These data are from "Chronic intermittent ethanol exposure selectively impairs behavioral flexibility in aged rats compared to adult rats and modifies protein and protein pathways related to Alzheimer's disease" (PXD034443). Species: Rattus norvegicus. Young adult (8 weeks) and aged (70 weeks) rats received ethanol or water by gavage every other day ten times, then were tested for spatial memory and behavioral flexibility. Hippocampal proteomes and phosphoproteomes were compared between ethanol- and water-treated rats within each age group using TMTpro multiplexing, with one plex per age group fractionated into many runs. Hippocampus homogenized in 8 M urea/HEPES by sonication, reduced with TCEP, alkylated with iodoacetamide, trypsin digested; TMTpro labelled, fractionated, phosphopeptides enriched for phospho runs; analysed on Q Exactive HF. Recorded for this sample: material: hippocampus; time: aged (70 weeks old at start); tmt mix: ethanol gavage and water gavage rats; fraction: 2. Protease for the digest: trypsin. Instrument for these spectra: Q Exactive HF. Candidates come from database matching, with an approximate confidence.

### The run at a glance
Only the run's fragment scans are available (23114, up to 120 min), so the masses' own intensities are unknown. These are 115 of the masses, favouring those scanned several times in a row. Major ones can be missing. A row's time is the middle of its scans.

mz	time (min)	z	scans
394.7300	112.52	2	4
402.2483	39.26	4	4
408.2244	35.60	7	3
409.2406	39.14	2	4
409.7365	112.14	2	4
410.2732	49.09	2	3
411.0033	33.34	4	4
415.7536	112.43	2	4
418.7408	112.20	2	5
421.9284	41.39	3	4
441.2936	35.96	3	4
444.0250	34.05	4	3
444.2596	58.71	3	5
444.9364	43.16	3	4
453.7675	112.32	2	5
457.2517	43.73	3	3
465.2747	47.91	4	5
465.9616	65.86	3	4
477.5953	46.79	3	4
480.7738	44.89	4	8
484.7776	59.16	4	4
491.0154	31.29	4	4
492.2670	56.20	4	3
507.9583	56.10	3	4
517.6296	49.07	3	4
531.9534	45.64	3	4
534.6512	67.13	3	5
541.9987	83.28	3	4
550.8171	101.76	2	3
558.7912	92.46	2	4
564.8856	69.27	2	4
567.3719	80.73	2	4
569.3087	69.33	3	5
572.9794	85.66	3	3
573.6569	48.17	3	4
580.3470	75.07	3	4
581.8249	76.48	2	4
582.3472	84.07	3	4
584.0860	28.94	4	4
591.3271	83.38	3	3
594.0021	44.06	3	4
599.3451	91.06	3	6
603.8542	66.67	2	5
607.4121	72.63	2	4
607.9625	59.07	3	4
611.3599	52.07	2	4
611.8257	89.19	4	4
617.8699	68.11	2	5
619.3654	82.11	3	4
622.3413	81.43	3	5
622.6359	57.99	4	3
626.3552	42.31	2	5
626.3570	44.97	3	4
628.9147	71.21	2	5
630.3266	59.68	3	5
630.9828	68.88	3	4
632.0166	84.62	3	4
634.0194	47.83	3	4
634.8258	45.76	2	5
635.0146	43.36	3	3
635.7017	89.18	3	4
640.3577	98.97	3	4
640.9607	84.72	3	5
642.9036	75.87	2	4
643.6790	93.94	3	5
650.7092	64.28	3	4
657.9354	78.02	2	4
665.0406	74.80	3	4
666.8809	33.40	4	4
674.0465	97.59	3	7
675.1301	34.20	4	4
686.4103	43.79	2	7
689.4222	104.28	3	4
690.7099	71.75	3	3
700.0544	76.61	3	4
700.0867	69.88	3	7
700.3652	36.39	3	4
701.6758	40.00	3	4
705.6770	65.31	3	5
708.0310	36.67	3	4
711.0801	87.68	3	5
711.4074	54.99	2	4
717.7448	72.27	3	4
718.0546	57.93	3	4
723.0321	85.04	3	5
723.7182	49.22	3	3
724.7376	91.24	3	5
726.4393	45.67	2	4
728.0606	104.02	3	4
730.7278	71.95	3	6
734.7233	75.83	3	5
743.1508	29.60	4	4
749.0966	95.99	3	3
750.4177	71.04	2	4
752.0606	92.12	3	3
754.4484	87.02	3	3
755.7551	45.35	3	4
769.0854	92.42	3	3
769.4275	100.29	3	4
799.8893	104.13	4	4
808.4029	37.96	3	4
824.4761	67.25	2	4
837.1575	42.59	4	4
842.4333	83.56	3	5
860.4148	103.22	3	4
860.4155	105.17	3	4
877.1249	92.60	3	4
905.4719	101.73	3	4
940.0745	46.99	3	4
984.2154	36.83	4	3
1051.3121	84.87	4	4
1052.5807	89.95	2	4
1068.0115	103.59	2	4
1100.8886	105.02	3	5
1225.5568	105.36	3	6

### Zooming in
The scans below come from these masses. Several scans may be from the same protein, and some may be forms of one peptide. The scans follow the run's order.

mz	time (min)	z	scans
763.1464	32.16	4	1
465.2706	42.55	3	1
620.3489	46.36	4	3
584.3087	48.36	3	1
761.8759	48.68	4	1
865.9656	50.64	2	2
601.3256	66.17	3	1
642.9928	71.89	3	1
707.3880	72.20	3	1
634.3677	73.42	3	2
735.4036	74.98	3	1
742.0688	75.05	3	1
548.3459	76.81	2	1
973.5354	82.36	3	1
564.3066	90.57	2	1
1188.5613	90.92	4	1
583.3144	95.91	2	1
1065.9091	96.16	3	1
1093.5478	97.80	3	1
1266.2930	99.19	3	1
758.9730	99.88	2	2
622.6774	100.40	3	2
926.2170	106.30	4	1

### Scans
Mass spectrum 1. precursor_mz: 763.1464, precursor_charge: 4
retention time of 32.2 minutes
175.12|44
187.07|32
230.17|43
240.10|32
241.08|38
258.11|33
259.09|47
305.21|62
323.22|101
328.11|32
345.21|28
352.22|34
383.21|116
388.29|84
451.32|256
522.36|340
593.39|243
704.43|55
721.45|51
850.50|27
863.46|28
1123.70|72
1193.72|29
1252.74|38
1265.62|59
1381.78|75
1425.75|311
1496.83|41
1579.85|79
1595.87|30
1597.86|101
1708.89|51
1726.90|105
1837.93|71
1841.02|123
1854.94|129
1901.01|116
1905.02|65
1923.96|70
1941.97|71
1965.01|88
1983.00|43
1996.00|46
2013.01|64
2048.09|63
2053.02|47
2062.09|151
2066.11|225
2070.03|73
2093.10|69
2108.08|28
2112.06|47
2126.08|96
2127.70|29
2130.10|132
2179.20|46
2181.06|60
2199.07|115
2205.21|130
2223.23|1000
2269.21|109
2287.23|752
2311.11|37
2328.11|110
Possible peptides:
- ESEEEEK[+304.2071]K[+304.2071]EESAGEEQAAK[+304.2071]: 85%
Protein: Neurofilament light polypeptide (Nefl, P19527)
Assignments:
ion	m/z
internal AGE-H2O	240.10
internal AGE	258.11
cleaved tag	305.21
b3-H2O	328.11
y1	451.32
y2	522.36
y3	593.39
y4-NH3	704.43
y4	721.45
y5	850.50
internal EEK[+304.2071]K[+304.2071]	1123.70
b8-H2O	1579.85
b8	1597.86
b9-H2O	1708.89
b9	1726.90
b10-H2O	1837.93
b12-H2O	1996.00
b13-H2O	2053.02
b15-H2O	2311.11

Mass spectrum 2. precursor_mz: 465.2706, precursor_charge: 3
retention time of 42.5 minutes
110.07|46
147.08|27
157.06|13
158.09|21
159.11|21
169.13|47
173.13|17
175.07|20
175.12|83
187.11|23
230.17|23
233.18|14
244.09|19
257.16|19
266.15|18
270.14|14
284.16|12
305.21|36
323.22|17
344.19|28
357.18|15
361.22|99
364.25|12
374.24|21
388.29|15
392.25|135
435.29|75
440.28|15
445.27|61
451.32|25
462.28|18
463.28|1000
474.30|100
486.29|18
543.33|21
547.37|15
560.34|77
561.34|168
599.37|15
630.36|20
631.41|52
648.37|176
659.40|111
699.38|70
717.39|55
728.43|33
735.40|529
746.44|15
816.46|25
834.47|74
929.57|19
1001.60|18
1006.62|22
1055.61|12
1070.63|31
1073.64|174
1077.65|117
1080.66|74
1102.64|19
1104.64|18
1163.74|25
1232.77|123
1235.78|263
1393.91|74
Possible peptides:
- [+304.2071]-SAPVSSSLSVR: 99%
Protein: Neurofilament light polypeptide (Nefl, P19527)
Assignments:
ion	m/z
internal SS-CO	147.08
internal SS-H2O	157.06
y1-NH3	158.09
internal VS-CO	159.11
internal SS	175.07
y1	175.12
internal VS	187.11
y2-NH3	257.16
internal PVS-H2O	266.15
internal PVS	284.16
cleaved tag	305.21
y3-NH3	344.19
y3	361.22
a1	364.25
b1	392.25
a2	435.29
b2-H2O	445.27
b2	463.28
y4	474.30
y5-H2O	543.33
b3	560.34
y5	561.34
y6-H2O	630.36
a4	631.41
y6	648.37
b4	659.40
y7-H2O	717.39
b5-H2O	728.43
y7	735.40
b5	746.44
y8-H2O	816.46
y8	834.47

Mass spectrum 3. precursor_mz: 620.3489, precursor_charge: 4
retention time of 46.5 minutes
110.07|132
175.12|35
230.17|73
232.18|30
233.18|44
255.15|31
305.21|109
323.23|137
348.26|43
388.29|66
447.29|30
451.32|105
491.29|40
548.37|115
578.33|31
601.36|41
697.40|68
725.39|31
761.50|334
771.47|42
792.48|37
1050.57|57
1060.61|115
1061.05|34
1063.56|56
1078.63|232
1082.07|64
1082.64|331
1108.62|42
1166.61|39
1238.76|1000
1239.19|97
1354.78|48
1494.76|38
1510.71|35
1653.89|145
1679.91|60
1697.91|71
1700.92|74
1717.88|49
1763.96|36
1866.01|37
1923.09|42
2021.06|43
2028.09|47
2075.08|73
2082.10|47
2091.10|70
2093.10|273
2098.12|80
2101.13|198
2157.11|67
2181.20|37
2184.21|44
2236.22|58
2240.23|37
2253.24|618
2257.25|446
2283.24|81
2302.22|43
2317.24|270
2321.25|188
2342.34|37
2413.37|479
Possible peptides:
- [+304.2071]-WSFM[+15.9949]NK[+304.2071]PSDGRPK[+304.2071]: 90%
Protein: NADH dehydrogenase [ubiquinone] flavoprotein 1, mitochondrial (Ndufv1, A0A8I6ALF5)
Assignments:
ion	m/z
cleaved tag	305.21
y1	451.32
b1	491.29
y2	548.37
b2	578.33
a3	697.40
b3	725.39
y4	761.50
y7	1060.61
b6-CH4SO	1354.78
b9-CH4SO	1653.89
b9	1717.88

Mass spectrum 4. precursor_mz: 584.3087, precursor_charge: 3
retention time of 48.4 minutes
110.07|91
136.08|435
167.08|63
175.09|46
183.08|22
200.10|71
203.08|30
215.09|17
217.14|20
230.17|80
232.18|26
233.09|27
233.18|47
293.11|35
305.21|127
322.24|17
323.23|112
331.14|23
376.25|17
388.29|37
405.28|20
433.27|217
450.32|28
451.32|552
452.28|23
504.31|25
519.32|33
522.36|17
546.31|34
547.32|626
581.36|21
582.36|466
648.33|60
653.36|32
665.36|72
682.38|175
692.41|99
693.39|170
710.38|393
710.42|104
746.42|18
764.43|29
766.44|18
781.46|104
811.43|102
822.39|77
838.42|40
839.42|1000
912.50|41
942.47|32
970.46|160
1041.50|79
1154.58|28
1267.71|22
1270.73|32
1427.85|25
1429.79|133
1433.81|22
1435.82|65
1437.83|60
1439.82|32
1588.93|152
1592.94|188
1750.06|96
Possible peptides:
- [+304.2071]-QNYEMAQMK[+304.2071]: 99%
Protein: PTPRF interacting protein alpha 2 (Ppfia2, A0A8I6AM56)
Assignments:
ion	m/z
immonium Y	136.08
internal MA-CO	175.09
internal AQ	200.10
internal MA	203.08
internal YE	293.11
cleaved tag	305.21
internal MAQ	331.14
a1	405.28
b1	433.27
y1	451.32
a2	519.32
b2	547.32
y2	582.36
a3	682.38
y3-H2O	692.41
y3-NH3	693.39
b3	710.38
y3	710.42
y4-NH3	764.43
y4	781.46
a4	811.43
b4-NH3	822.39
b4	839.42
y5	912.50
a5	942.47
b5	970.46
b6	1041.50

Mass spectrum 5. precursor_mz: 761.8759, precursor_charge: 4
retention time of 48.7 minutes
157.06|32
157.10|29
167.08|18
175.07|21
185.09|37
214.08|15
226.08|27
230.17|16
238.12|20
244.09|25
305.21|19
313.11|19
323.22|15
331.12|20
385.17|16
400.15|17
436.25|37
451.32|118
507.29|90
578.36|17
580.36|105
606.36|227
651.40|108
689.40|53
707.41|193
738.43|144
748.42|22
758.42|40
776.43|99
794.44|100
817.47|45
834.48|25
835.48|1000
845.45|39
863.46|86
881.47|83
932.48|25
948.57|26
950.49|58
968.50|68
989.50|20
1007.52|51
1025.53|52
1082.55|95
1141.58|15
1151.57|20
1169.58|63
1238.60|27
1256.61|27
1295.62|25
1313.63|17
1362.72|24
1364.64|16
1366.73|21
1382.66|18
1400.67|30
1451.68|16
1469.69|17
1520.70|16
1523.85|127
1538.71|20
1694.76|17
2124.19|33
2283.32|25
Possible peptides:
- [+304.2071]-MAVTSSSGGSSGSSSSSSSSSIPSAEK[+304.2071]: 99%
Protein: Myosin phosphatase Rho interacting protein (Mprip, A0A0G2JUR5)
Assignments:
ion	m/z
internal SS-H2O	157.06
internal PS-CO	157.10
internal PS-H2O	167.08
internal SS	175.07
internal PS	185.09
cleaved tag	305.21
internal PSAE	385.17
b1	436.25
y1	451.32
b2	507.29
a3	578.36
y2	580.36
b3	606.36
y3	651.40
b4-H2O	689.40
b4	707.41
y4	738.43
b5-H2O	776.43
b5	794.44
y5-H2O	817.47
y5	835.48
b6-H2O	863.46
b6	881.47
y6	948.57
b7-H2O	950.49
b7	968.50
b8-H2O	1007.52
b8	1025.53
b9	1082.55
a10	1141.58
b10-H2O	1151.57
b10	1169.58
b11-H2O	1238.60
b11	1256.61
b12-H2O	1295.62
b12	1313.63
b13-H2O	1382.66
b13	1400.67
b14-H2O	1469.69

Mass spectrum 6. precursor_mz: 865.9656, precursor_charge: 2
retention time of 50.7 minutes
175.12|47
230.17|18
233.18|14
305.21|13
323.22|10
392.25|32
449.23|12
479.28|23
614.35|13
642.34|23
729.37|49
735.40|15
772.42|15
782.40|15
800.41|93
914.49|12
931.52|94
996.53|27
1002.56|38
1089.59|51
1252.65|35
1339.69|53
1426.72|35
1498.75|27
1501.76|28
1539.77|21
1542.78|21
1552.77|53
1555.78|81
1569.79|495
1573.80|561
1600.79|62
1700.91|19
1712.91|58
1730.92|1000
Relative to scan 2, the neutral mass is about 337.13 Da heavier. Shared peaks include that scan's b1, y1 and y7. Shifted by that mass: scan 2's b2 to 800.41 (b5 here), b4 to 996.53 (b7 here).
Possible peptides:
- [+304.2071]-SSYSAPVSSSLSVR: 99%
Protein: Neurofilament light polypeptide (Nefl, P19527)
Assignments:
ion	m/z
y1	175.12
cleaved tag	305.21
b1	392.25
b2	479.28
a3	614.35
b3	642.34
b4	729.37
y7	735.40
a5	772.42
b5-H2O	782.40
b5	800.41
y9-NH3	914.49
y9	931.52
b7	996.53
y10	1002.56
y11	1089.59
y12	1252.65
y13	1339.69
prec	1730.92

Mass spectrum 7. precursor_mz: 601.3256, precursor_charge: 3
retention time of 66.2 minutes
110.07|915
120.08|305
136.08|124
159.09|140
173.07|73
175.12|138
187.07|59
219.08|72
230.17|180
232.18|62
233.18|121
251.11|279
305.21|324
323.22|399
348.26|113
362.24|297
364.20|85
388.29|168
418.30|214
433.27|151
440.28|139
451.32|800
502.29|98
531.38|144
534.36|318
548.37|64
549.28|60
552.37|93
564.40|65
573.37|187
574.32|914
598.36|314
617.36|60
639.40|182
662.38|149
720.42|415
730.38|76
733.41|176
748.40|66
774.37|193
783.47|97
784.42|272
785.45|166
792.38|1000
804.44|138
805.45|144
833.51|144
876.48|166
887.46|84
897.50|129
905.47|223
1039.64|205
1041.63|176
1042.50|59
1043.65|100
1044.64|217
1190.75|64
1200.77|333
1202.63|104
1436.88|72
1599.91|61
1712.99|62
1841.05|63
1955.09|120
Possible peptides:
- [+304.2071]-GPDW[+31.9898]ILGEM[+15.9949]K[+304.2071]: 90%
Protein: NADH dehydrogenase [ubiquinone] flavoprotein 1, mitochondrial (Ndufv1, A0A8I6ALF5)
Assignments:
ion	m/z
immonium W	159.09
cleaved tag	305.21
b1	362.24
y3²⁺	364.20
y1	451.32
y2-CH4SO	534.36
b3	574.32
y2	598.36
y4-CH4SO	720.42
b4-H2O	774.37
y4	784.42
b4	792.38
y5-CH4SO	833.51
b5-H2O	887.46
y5	897.50
b5	905.47

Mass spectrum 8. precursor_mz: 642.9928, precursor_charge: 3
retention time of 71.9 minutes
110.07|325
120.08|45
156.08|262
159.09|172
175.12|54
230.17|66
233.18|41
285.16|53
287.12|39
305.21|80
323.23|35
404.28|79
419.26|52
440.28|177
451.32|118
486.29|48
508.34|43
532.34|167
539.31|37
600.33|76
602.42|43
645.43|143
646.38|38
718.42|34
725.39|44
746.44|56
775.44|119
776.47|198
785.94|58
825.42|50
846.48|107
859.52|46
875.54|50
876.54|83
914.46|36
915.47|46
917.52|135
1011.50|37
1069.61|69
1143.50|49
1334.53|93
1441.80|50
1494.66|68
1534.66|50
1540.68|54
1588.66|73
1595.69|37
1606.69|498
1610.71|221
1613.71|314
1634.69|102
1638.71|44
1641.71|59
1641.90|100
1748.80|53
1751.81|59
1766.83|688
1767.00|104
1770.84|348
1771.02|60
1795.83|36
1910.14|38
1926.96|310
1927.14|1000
Possible peptides: none found

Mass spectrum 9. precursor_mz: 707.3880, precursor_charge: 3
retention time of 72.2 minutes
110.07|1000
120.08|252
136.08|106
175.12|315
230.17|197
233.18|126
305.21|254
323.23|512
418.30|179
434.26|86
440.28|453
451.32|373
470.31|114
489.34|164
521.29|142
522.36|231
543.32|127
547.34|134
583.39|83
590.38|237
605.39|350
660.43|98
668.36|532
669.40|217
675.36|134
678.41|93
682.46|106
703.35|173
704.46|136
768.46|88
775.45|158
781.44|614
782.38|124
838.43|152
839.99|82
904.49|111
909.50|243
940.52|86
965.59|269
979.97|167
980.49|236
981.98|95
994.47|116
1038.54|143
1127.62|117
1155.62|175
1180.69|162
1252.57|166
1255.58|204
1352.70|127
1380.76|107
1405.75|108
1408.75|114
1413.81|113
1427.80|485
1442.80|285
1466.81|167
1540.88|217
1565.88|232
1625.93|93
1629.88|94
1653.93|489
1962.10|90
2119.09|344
Possible peptides:
- [+304.2071]-SEFLQESNLVM[+15.9949]AK[+304.2071]: 99%
Protein: Tetratricopeptide repeat protein 7B (Ttc7b, A0A8I6A7F1)
Assignments:
ion	m/z
immonium F	120.08
cleaved tag	305.21
y1	451.32
b2	521.29
y2	522.36
y3-CH4SO	605.39
b3	668.36
y3	669.40
y4-CH4SO	704.46
y4	768.46
b4	781.44
b5	909.50
b6	1038.54
b9	1352.70

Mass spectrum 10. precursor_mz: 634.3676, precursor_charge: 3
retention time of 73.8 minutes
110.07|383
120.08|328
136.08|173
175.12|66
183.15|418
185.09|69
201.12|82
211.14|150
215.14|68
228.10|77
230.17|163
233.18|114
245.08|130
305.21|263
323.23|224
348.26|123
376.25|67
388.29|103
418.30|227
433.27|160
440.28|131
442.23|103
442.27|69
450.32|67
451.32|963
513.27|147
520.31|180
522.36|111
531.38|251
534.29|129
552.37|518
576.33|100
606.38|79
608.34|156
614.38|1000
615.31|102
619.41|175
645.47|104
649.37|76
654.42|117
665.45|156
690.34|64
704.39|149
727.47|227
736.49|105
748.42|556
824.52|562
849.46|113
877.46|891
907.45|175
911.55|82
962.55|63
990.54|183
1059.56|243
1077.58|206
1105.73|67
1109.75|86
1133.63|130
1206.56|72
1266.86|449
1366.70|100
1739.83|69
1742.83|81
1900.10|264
Possible peptides:
- [+304.2071]-QSLDELSPIYK[+304.2071]: 99%
Protein: DIRAS family GTPase 1 (Diras1, D4A304)
Assignments:
ion	m/z
immonium Y	136.08
internal PI-CO	183.15
internal SP	185.09
internal SL	201.12
internal PI	211.14
internal DE	245.08
cleaved tag	305.21
b1	433.27
y1	451.32
b2	520.31
y2	614.38
y3	727.47
b4	748.42
y4	824.52
a5	849.46
b5	877.46
y5	911.55
a6	962.55
b6	990.54
b7-H2O	1059.56
b7	1077.58

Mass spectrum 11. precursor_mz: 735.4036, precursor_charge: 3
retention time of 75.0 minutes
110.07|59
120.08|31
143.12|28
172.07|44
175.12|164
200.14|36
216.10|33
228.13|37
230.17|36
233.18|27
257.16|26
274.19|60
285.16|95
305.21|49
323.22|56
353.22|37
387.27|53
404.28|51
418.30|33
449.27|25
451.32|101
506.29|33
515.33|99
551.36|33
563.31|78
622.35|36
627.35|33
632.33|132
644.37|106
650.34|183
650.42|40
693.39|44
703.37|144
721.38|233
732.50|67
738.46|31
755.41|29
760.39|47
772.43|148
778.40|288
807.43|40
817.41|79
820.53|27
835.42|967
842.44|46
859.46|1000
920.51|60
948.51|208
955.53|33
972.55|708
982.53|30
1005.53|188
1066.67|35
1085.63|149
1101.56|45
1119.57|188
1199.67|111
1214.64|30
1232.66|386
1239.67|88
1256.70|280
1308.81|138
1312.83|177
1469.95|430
Possible peptides:
- [+304.2071]-GSGGSAGGLGNLISQEQLVR: 99%
Protein: Glycerol-3-phosphate acyltransferase 1, mitochondrial (Gpam, P97564)
Assignments:
ion	m/z
internal GN	172.07
y1	175.12
internal NL-CO	200.14
internal SQ	216.10
internal NL	228.13
y2-NH3	257.16
y2	274.19
internal LGN	285.16
cleaved tag	305.21
y3	387.27
b2	449.27
b3	506.29
y4	515.33
b4	563.31
a5	622.35
b5-H2O	632.33
y5	644.37
b5	650.34
a6	693.39
b6-H2O	703.37
b6	721.38
y6-NH3	755.41
b7-H2O	760.39
y6	772.43
b7	778.40
a8	807.43
b8-H2O	817.41
b8	835.42
y7-NH3	842.44
y7	859.46
a9	920.51
b9	948.51
y8-NH3	955.53
y8	972.55
b10	1005.53
y9	1085.63
b11-H2O	1101.56
b11	1119.57
y10	1199.67
b12-H2O	1214.64
b12	1232.66
y11-NH3	1239.67
y11	1256.70

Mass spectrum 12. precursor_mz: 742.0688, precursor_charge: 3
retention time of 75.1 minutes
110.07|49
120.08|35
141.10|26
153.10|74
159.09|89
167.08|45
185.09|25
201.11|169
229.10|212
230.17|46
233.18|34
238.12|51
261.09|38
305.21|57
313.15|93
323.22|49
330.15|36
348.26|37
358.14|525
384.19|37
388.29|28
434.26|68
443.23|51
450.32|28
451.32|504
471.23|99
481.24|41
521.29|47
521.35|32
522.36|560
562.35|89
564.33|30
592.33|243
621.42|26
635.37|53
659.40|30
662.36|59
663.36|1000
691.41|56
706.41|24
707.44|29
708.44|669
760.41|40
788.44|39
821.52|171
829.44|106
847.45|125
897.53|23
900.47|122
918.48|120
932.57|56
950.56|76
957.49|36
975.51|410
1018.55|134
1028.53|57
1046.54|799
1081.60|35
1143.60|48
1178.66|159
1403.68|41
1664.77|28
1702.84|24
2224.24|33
Possible peptides:
- [+304.2071]-ESAAPSAGAPMEIWAK[+304.2071]: 99%
Protein: Myosin phosphatase Rho interacting protein (Mprip, A0A0G2JUR5)
Assignments:
ion	m/z
immonium W	159.09
internal PS-H2O	167.08
internal PS	185.09
internal PM-CO	201.11
internal PM	229.10
internal ME	261.09
cleaved tag	305.21
internal PSAG	313.15
internal PME	358.14
internal PSAGA	384.19
b1	434.26
y1	451.32
internal PMEI	471.23
internal PSAGAP	481.24
b2	521.29
y2	522.36
a3	564.33
b3	592.33
a4	635.37
b4	663.36
y3-NH3	691.41
y3	708.44
b5	760.41
y4	821.52
b6-H2O	829.44
b6	847.45
b7-H2O	900.47
b7	918.48
y5	950.56
b8-H2O	957.49
b8	975.51
a9	1018.55
b9-H2O	1028.53
b9	1046.54
y6	1081.60
b10	1143.60
y7	1178.66
b12	1403.68
b14	1702.84

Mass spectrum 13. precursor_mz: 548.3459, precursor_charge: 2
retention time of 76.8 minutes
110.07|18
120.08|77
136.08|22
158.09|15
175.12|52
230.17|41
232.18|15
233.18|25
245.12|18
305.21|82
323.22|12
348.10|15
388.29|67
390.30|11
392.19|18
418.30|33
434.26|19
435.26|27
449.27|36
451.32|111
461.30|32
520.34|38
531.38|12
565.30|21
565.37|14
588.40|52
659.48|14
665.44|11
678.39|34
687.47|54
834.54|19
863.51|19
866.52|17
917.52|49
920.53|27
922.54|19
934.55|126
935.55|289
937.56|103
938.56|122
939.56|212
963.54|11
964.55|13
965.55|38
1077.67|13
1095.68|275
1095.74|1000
Possible peptides:
- [+304.2071]-LLGVFSR: 90%
Protein: CUB and Sushi multiple domains 2 (Csmd2, A0ABK0LJ80)
Assignments:
ion	m/z
immonium F	120.08
y1-NH3	158.09
y1	175.12
y2-NH3	245.12
cleaved tag	305.21
a1	390.30
y3-NH3	392.19
b1	418.30
b2	531.38
b3	588.40
a4	659.48
y6	678.39
b4	687.47
b5	834.54
prec	1095.68

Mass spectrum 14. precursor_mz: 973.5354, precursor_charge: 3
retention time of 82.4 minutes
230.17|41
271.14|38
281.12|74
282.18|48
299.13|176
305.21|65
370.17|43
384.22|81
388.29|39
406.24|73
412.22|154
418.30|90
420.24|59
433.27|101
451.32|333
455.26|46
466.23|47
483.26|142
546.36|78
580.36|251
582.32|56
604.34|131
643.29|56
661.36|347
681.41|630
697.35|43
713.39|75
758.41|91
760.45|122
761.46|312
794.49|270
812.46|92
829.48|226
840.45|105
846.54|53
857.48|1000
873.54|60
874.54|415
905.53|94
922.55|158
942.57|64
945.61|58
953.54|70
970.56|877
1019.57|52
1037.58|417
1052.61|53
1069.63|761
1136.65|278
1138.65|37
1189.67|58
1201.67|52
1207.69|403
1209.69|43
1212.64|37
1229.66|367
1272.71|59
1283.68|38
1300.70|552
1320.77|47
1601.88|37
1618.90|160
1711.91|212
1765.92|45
Possible peptides:
- [+304.2071]-QGNGPVLVC[+57.0215]APSNIAVDQLTEK[+304.2071]: 99%
Protein: Regulator of nonsense transcripts 1 (Upf1, A0A0U1RS25)
Assignments:
ion	m/z
internal PSN-H2O	281.12
internal PSN	299.13
cleaved tag	305.21
internal APSN	370.17
internal PSNI	412.22
b1	433.27
y1	451.32
internal PSNIA	483.26
y2	580.36
internal PSNIAV	582.32
b3	604.34
b4	661.36
y3	681.41
b5	758.41
y4	794.49
a6	829.48
b6-NH3	840.45
b6	857.48
y5-NH3	905.53
y5	922.55
a7	942.57
b7-NH3	953.54
b7	970.56
y6-H2O	1019.57
y6	1037.58
b8-NH3	1052.61
b8	1069.63
y7	1136.65
y8-H2O	1189.67
a9	1201.67
y8	1207.69
b9-NH3	1212.64
b9	1229.66
a10	1272.71
b10-NH3	1283.68
b10	1300.70
y9	1320.77
y12-NH3	1601.88
y12	1618.90
b14	1711.91
b15-NH3	1765.92

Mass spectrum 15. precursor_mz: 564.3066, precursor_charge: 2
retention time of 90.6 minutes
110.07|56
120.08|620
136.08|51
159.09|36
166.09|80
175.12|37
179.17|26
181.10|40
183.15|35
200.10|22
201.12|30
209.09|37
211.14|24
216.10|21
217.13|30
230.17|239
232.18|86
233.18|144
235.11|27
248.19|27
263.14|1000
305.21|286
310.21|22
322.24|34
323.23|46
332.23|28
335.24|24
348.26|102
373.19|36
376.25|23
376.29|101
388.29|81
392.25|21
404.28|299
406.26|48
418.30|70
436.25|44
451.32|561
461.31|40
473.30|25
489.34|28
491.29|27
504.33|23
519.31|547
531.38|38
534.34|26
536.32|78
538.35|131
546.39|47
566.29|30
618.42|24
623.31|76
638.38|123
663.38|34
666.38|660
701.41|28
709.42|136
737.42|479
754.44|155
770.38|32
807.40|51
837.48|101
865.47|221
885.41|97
Possible peptides:
- [+304.2071]-VDFAQPF: 98%
Protein: Glycerol-3-phosphate acyltransferase 1, mitochondrial (Gpam, P97564)
Assignments:
ion	m/z
immonium F	120.08
y1	166.09
internal AQ	200.10
y2	263.14
cleaved tag	305.21
y3-H2O	373.19
a1	376.29
b1	404.28
b2	519.31
a3	638.38
b3	666.38
a4	709.42
b4	737.42
a5	837.48
b5	865.47

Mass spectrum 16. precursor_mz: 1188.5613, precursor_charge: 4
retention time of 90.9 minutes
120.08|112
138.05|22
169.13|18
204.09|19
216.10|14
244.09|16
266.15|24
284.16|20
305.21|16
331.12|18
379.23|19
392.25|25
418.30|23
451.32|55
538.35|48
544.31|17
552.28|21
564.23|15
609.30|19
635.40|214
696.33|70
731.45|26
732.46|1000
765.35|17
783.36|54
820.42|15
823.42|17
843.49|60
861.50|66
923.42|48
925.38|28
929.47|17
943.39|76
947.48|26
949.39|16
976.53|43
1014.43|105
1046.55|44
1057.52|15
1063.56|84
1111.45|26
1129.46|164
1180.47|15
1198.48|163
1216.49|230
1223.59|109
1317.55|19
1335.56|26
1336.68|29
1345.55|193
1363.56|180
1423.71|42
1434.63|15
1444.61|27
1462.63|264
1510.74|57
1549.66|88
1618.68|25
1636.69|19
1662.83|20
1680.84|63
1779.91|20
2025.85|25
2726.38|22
Possible peptides:
- [+304.2071]-SC[+57.0215]GSSC[+57.0215]ADSFVSSSSSQPVSIFSTSQVGLSSLC[+57.0215]SDEPPSK[+304.2071]: 99%
Protein: Reticulon (Rtn3, A0A8I6ASN6)
Assignments:
ion	m/z
immonium F	120.08
internal SQ	216.10
internal PVS-H2O	266.15
internal PVS	284.16
cleaved tag	305.21
b1	392.25
y1	451.32
y2	538.35
internal PVSIF	544.31
b2	552.28
b3	609.30
y3	635.40
b4	696.33
y4	732.46
b5-H2O	765.35
b5	783.36
y5-H2O	843.49
y5	861.50
b6-H2O	925.38
b6	943.39
y6	976.53
b7	1014.43
y7	1063.56
b8-H2O	1111.45
b8	1129.46
b9-H2O	1198.48
b9	1216.49
y8	1223.59
a10	1335.56
y9	1336.68
b10-H2O	1345.55
b10	1363.56
y10	1423.71
a11	1434.63
b11-H2O	1444.61
b11	1462.63
y11	1510.74
b12	1549.66
b13-H2O	1618.68
b13	1636.69
y13-H2O	1662.83
y13	1680.84
y14	1779.91
b17	2025.85
y23	2726.38

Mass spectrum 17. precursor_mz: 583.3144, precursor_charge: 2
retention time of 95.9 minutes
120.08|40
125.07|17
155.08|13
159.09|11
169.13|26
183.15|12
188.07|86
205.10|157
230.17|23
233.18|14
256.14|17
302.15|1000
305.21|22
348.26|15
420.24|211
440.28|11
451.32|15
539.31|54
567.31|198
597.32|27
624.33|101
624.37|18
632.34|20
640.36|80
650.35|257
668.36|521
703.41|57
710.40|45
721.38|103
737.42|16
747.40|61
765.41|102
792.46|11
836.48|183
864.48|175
Possible peptides:
- [+304.2071]-DFTPVPW: 99%
Protein: Protein phosphatase methylesterase 1 (Ppme1, Q4FZT2)
Assignments:
ion	m/z
immonium F	120.08
immonium W	159.09
y1	205.10
y2	302.15
cleaved tag	305.21
b1	420.24
a2	539.31
b2	567.31
a3	640.36
b3-H2O	650.35
b3	668.36
a4	737.42
b4-H2O	747.40
b4	765.41
a5	836.48
b5	864.48

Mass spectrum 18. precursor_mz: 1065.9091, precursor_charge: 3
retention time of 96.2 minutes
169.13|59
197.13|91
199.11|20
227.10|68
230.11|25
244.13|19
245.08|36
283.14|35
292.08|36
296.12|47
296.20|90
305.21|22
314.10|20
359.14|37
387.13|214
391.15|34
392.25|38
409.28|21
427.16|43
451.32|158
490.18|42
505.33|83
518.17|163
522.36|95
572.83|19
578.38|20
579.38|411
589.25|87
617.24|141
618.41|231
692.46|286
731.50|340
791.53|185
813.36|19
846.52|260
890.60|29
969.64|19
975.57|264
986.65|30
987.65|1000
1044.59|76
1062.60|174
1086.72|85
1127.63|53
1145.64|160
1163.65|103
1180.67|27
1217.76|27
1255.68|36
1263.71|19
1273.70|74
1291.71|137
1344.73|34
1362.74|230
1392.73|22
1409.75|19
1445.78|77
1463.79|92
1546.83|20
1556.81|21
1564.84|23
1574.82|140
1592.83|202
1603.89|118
Possible peptides:
- [+304.2071]-SILIDESTQATEPEC[+57.0215]MVPVVLGAK[+304.2071]: 99%
Protein: Regulator of nonsense transcripts 1 (Upf1, A0A0U1RS25)
Assignments:
ion	m/z
internal VP-CO	169.13
internal VP	197.13
internal EP-CO	199.11
internal EP	227.10
internal TQ	230.11
internal DE	245.08
internal C[+57.0215]M	292.08
internal VPV	296.20
cleaved tag	305.21
internal PEC[+57.0215]	387.13
internal C[+57.0215]MV	391.15
b1	392.25
internal PVVL	409.28
y1	451.32
b2	505.33
internal PEC[+57.0215]M	518.17
y2	522.36
y3	579.38
internal PEC[+57.0215]MV	617.24
b3	618.41
y4	692.46
b4	731.50
y5	791.53
b5	846.52
y6	890.60
b6	975.57
y7	987.65
b7-H2O	1044.59
b7	1062.60
y8	1086.72
b8-H2O	1145.64
b8	1163.65
y9	1217.76
a9	1263.71
b9-H2O	1273.70
b9	1291.71
b10-H2O	1344.73
b10	1362.74
b11-H2O	1445.78
b11	1463.79
a12	1564.84
b12-H2O	1574.82
b12	1592.83
y12	1603.89

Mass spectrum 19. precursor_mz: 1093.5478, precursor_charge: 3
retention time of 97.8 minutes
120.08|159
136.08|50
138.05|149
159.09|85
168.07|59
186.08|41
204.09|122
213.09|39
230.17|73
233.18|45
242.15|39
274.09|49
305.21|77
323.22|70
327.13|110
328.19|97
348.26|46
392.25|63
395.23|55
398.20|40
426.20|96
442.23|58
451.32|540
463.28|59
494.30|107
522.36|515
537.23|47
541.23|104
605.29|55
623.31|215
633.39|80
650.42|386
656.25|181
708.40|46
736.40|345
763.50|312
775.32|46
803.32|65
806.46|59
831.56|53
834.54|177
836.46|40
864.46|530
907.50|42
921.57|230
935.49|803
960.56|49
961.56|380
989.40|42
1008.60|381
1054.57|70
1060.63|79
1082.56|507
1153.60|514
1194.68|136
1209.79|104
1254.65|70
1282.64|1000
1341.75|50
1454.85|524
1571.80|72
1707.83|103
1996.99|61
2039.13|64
Possible peptides:
- [+304.2071]-SAC[+57.0215]LQAFAEPDNVDDFWSSALQAK[+304.2071]: 99%
Protein: Ubiquitin carboxyl-terminal hydrolase (Usp13, A0ABK0M4U5)
Assignments:
ion	m/z
immonium F	120.08
immonium W	159.09
internal PD	213.09
internal LQ	242.15
cleaved tag	305.21
internal PDN	327.13
b1	392.25
internal PDNV	426.20
y1	451.32
b2	463.28
y2	522.36
internal PDNVD	541.23
b3	623.31
y3-NH3	633.39
y3	650.42
internal PDNVDD	656.25
a4	708.40
b4	736.40
y4	763.50
y5	834.54
a5	836.46
b5	864.46
a6	907.50
y6	921.57
b6	935.49
y7	1008.60
a7	1054.57
b7	1082.56
b8	1153.60
y8	1194.68
a9	1254.65
b9	1282.64
y9	1341.75
y11	1571.80
b13	1707.83
y15	1996.99

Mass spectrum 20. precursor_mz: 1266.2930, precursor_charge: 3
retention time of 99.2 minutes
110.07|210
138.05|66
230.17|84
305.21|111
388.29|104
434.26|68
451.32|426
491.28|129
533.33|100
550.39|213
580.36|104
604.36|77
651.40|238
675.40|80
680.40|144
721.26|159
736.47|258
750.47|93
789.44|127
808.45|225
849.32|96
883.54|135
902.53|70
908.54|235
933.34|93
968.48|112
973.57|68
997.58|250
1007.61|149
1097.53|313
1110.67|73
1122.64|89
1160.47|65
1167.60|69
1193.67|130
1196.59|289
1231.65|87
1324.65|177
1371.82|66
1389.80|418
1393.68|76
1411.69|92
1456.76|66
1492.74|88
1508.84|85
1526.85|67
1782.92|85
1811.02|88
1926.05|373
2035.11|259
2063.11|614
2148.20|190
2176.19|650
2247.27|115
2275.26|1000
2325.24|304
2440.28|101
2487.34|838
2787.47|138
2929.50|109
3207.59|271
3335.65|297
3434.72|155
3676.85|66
Possible peptides:
- [+304.2071]-EVFQC[+57.0215]EVQSVNFQDPASAC[+57.0215]DAINFWVK[+304.2071]: 99%
Protein: Glia-derived nexin (Serpine2, P07092)
Assignments:
ion	m/z
cleaved tag	305.21
b1	434.26
y1	451.32
b2	533.33
y2	550.39
b3	680.40
y3	736.47
b4	808.45
y4	883.54
b5	968.48
y5	997.58
b6	1097.53
y6	1110.67
b7	1196.59
b8	1324.65
b9-H2O	1393.68
b9	1411.69
y9	1456.76
b10-H2O	1492.74
y13	1782.92

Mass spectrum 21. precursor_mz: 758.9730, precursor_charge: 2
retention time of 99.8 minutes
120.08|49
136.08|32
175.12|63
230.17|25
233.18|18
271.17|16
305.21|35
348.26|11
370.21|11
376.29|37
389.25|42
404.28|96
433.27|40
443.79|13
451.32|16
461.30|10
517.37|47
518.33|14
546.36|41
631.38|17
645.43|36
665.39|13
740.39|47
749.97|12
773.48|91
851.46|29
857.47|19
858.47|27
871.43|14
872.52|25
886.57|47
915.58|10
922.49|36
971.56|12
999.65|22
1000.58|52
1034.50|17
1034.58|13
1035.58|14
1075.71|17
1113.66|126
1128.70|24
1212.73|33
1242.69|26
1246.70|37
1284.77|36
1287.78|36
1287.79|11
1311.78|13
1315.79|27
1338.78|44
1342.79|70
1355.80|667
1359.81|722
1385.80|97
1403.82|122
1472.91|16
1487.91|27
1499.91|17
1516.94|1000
Possible peptides:
- [+304.2071]-VIQQILETLR: 99%
Protein: Myosin phosphatase Rho interacting protein (Mprip, A0A0G2JUR5)
Assignments:
ion	m/z
y1	175.12
y2-NH3	271.17
cleaved tag	305.21
a1	376.29
y3	389.25
b1	404.28
b2	517.37
y5	631.38
b3	645.43
prec-H2O²⁺	749.97
b4	773.48
y7	872.52
b5	886.57
b6	999.65
y8	1000.58
y9	1113.66
b7	1128.70
prec	1516.94

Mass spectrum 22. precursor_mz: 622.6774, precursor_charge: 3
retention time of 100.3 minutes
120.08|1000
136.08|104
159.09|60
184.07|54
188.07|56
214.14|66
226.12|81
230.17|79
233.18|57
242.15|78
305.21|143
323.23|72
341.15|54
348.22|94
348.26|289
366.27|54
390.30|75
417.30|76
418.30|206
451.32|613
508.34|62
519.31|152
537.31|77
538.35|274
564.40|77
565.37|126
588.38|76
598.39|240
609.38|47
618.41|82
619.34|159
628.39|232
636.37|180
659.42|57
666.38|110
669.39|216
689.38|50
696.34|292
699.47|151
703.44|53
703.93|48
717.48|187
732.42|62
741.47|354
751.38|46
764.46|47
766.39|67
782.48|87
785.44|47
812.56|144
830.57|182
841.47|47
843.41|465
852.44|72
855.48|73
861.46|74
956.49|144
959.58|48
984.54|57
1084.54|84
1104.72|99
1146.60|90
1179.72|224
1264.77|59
Possible peptides:
- [+304.2071]-MMEFLQLMSK[+304.2071]: 99%
Protein: Ubiquitin-associated protein 1 (Ubap1, Q5XIS7)
Assignments:
ion	m/z
immonium F	120.08
cleaved tag	305.21
y1	451.32
y2	538.35
y3	669.39
b3	696.34
y4-H2O	764.46
y4	782.48
b4	843.41
b5	956.49
b6	1084.54

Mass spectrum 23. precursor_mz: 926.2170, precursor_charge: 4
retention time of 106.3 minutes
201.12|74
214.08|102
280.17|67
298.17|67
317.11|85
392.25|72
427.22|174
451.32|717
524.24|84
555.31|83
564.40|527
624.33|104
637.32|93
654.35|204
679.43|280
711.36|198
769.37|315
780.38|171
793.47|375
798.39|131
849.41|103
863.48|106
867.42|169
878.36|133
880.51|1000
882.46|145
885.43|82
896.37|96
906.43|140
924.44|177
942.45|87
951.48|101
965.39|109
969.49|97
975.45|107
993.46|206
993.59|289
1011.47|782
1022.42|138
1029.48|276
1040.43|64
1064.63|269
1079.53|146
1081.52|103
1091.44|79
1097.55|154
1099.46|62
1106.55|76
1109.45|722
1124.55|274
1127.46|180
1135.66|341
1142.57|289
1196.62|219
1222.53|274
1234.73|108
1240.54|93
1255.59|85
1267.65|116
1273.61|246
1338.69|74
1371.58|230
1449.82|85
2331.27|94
Possible peptides:
- [+304.2071]-SYS[+79.9663]SSSGSLMPSLENLDLSQVAAISNDLK[+304.2071]: 85%
- [+304.2071]-SYSS[+79.9663]SSGSLMPSLENLDLSQVAAISNDLK[+304.2071]: 10%
The site of the modification is ambiguous.
Protein: Neurofilament light polypeptide (Nefl, P19527)
Assignments for the leading candidate:
ion	m/z
internal SL	201.12
internal PSL-H2O	280.17
internal PSL	298.17
internal SND	317.11
b1	392.25
internal PSLE	427.22
y1	451.32
b2	555.31
y2	564.40
b3-H3PO4	624.33
internal PSLENL	654.35
y3	679.43
b4-H3PO4	711.36
y4	793.47
b5-H3PO4	798.39
y5-NH3	863.48
b5-H2O	878.36
y5	880.51
b6-H3PO4	885.43
b5	896.37
b7-H3PO4	942.45
b6-H2O	965.39
y6	993.59
b7-H2O	1022.42
b8-H3PO4	1029.48
b7	1040.43
y7	1064.63
a8	1099.46
b8-H2O	1109.45
b8	1127.46
y8	1135.66
b9-H3PO4	1142.57
b9-H2O	1222.53
y9	1234.73
b9	1240.54
b10-H3PO4	1273.61
b10	1371.58
y11	1449.82
y19	2331.27

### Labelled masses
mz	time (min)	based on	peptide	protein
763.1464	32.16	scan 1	ESEEEEK[+304.2071]K[+304.2071]EESAGEEQAAK[+304.2071]	Nefl
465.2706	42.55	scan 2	[+304.2071]-SAPVSSSLSVR	Nefl
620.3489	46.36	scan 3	[+304.2071]-WSFM[+15.9949]NK[+304.2071]PSDGRPK[+304.2071]	Ndufv1
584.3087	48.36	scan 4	[+304.2071]-QNYEMAQMK[+304.2071]	Ppfia2
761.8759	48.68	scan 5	[+304.2071]-MAVTSSSGGSSGSSSSSSSSSIPSAEK[+304.2071]	Mprip
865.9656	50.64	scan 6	[+304.2071]-SSYSAPVSSSLSVR	Nefl
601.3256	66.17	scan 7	[+304.2071]-GPDW[+31.9898]ILGEM[+15.9949]K[+304.2071]	Ndufv1
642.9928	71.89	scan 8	unlabelled	-
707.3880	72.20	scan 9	[+304.2071]-SEFLQESNLVM[+15.9949]AK[+304.2071]	Ttc7b
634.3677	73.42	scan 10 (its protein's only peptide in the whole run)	[+304.2071]-QSLDELSPIYK[+304.2071]	Diras1 (rests on one peptide)
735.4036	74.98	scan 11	[+304.2071]-GSGGSAGGLGNLISQEQLVR	Gpam
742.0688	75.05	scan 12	[+304.2071]-ESAAPSAGAPMEIWAK[+304.2071]	Mprip
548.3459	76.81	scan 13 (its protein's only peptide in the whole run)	[+304.2071]-LLGVFSR	Csmd2 (rests on one peptide)
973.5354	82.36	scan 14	[+304.2071]-QGNGPVLVC[+57.0215]APSNIAVDQLTEK[+304.2071]	Upf1
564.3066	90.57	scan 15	[+304.2071]-VDFAQPF	Gpam
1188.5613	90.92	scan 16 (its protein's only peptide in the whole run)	[+304.2071]-SC[+57.0215]GSSC[+57.0215]ADSFVSSSSSQPVSIFSTSQVGLSSLC[+57.0215]SDEPPSK[+304.2071]	Rtn3 (rests on one peptide)
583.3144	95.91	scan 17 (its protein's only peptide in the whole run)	[+304.2071]-DFTPVPW	Ppme1 (rests on one peptide)
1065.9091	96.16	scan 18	[+304.2071]-SILIDESTQATEPEC[+57.0215]MVPVVLGAK[+304.2071]	Upf1
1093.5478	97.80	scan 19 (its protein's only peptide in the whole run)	[+304.2071]-SAC[+57.0215]LQAFAEPDNVDDFWSSALQAK[+304.2071]	Usp13 (rests on one peptide)
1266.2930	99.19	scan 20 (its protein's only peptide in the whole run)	[+304.2071]-EVFQC[+57.0215]EVQSVNFQDPASAC[+57.0215]DAINFWVK[+304.2071]	Serpine2 (rests on one peptide)
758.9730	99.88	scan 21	[+304.2071]-VIQQILETLR	Mprip
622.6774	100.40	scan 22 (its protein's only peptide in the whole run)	[+304.2071]-MMEFLQLMSK[+304.2071]	Ubap1 (rests on one peptide)
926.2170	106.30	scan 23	[+304.2071]-SYS[+79.9663]SSSGSLMPSLENLDLSQVAAISNDLK[+304.2071] (site uncertain)	Nefl

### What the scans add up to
- Scans 1, 2, 6 and 23: 4 peptides of Neurofilament light polypeptide (Nefl, P19527). These scans cover residues 41-54, 56-84 and 521-539 of its 542 residues.
- Scans 3 and 7: 2 peptides of NADH dehydrogenase [ubiquinone] flavoprotein 1, mitochondrial (Ndufv1, A0A8I6ALF5). These scans cover residues 72-81 and 99-111 of its 464 residues.
- Scans 5, 12 and 21: 3 peptides of Myosin phosphatase Rho interacting protein (Mprip, A0A0G2JUR5). These scans cover residues 175-201, 1607-1622 and 1724-1733 of its 2428 residues.
- Scans 11 and 15: 2 peptides of Glycerol-3-phosphate acyltransferase 1, mitochondrial (Gpam, P97564). These scans cover residues 398-404 and 598-617 of its 828 residues.
- Scans 14 and 18: 2 peptides of Regulator of nonsense transcripts 1 (Upf1, A0A0U1RS25). These scans cover residues 518-539 and 638-661 of its 1124 residues.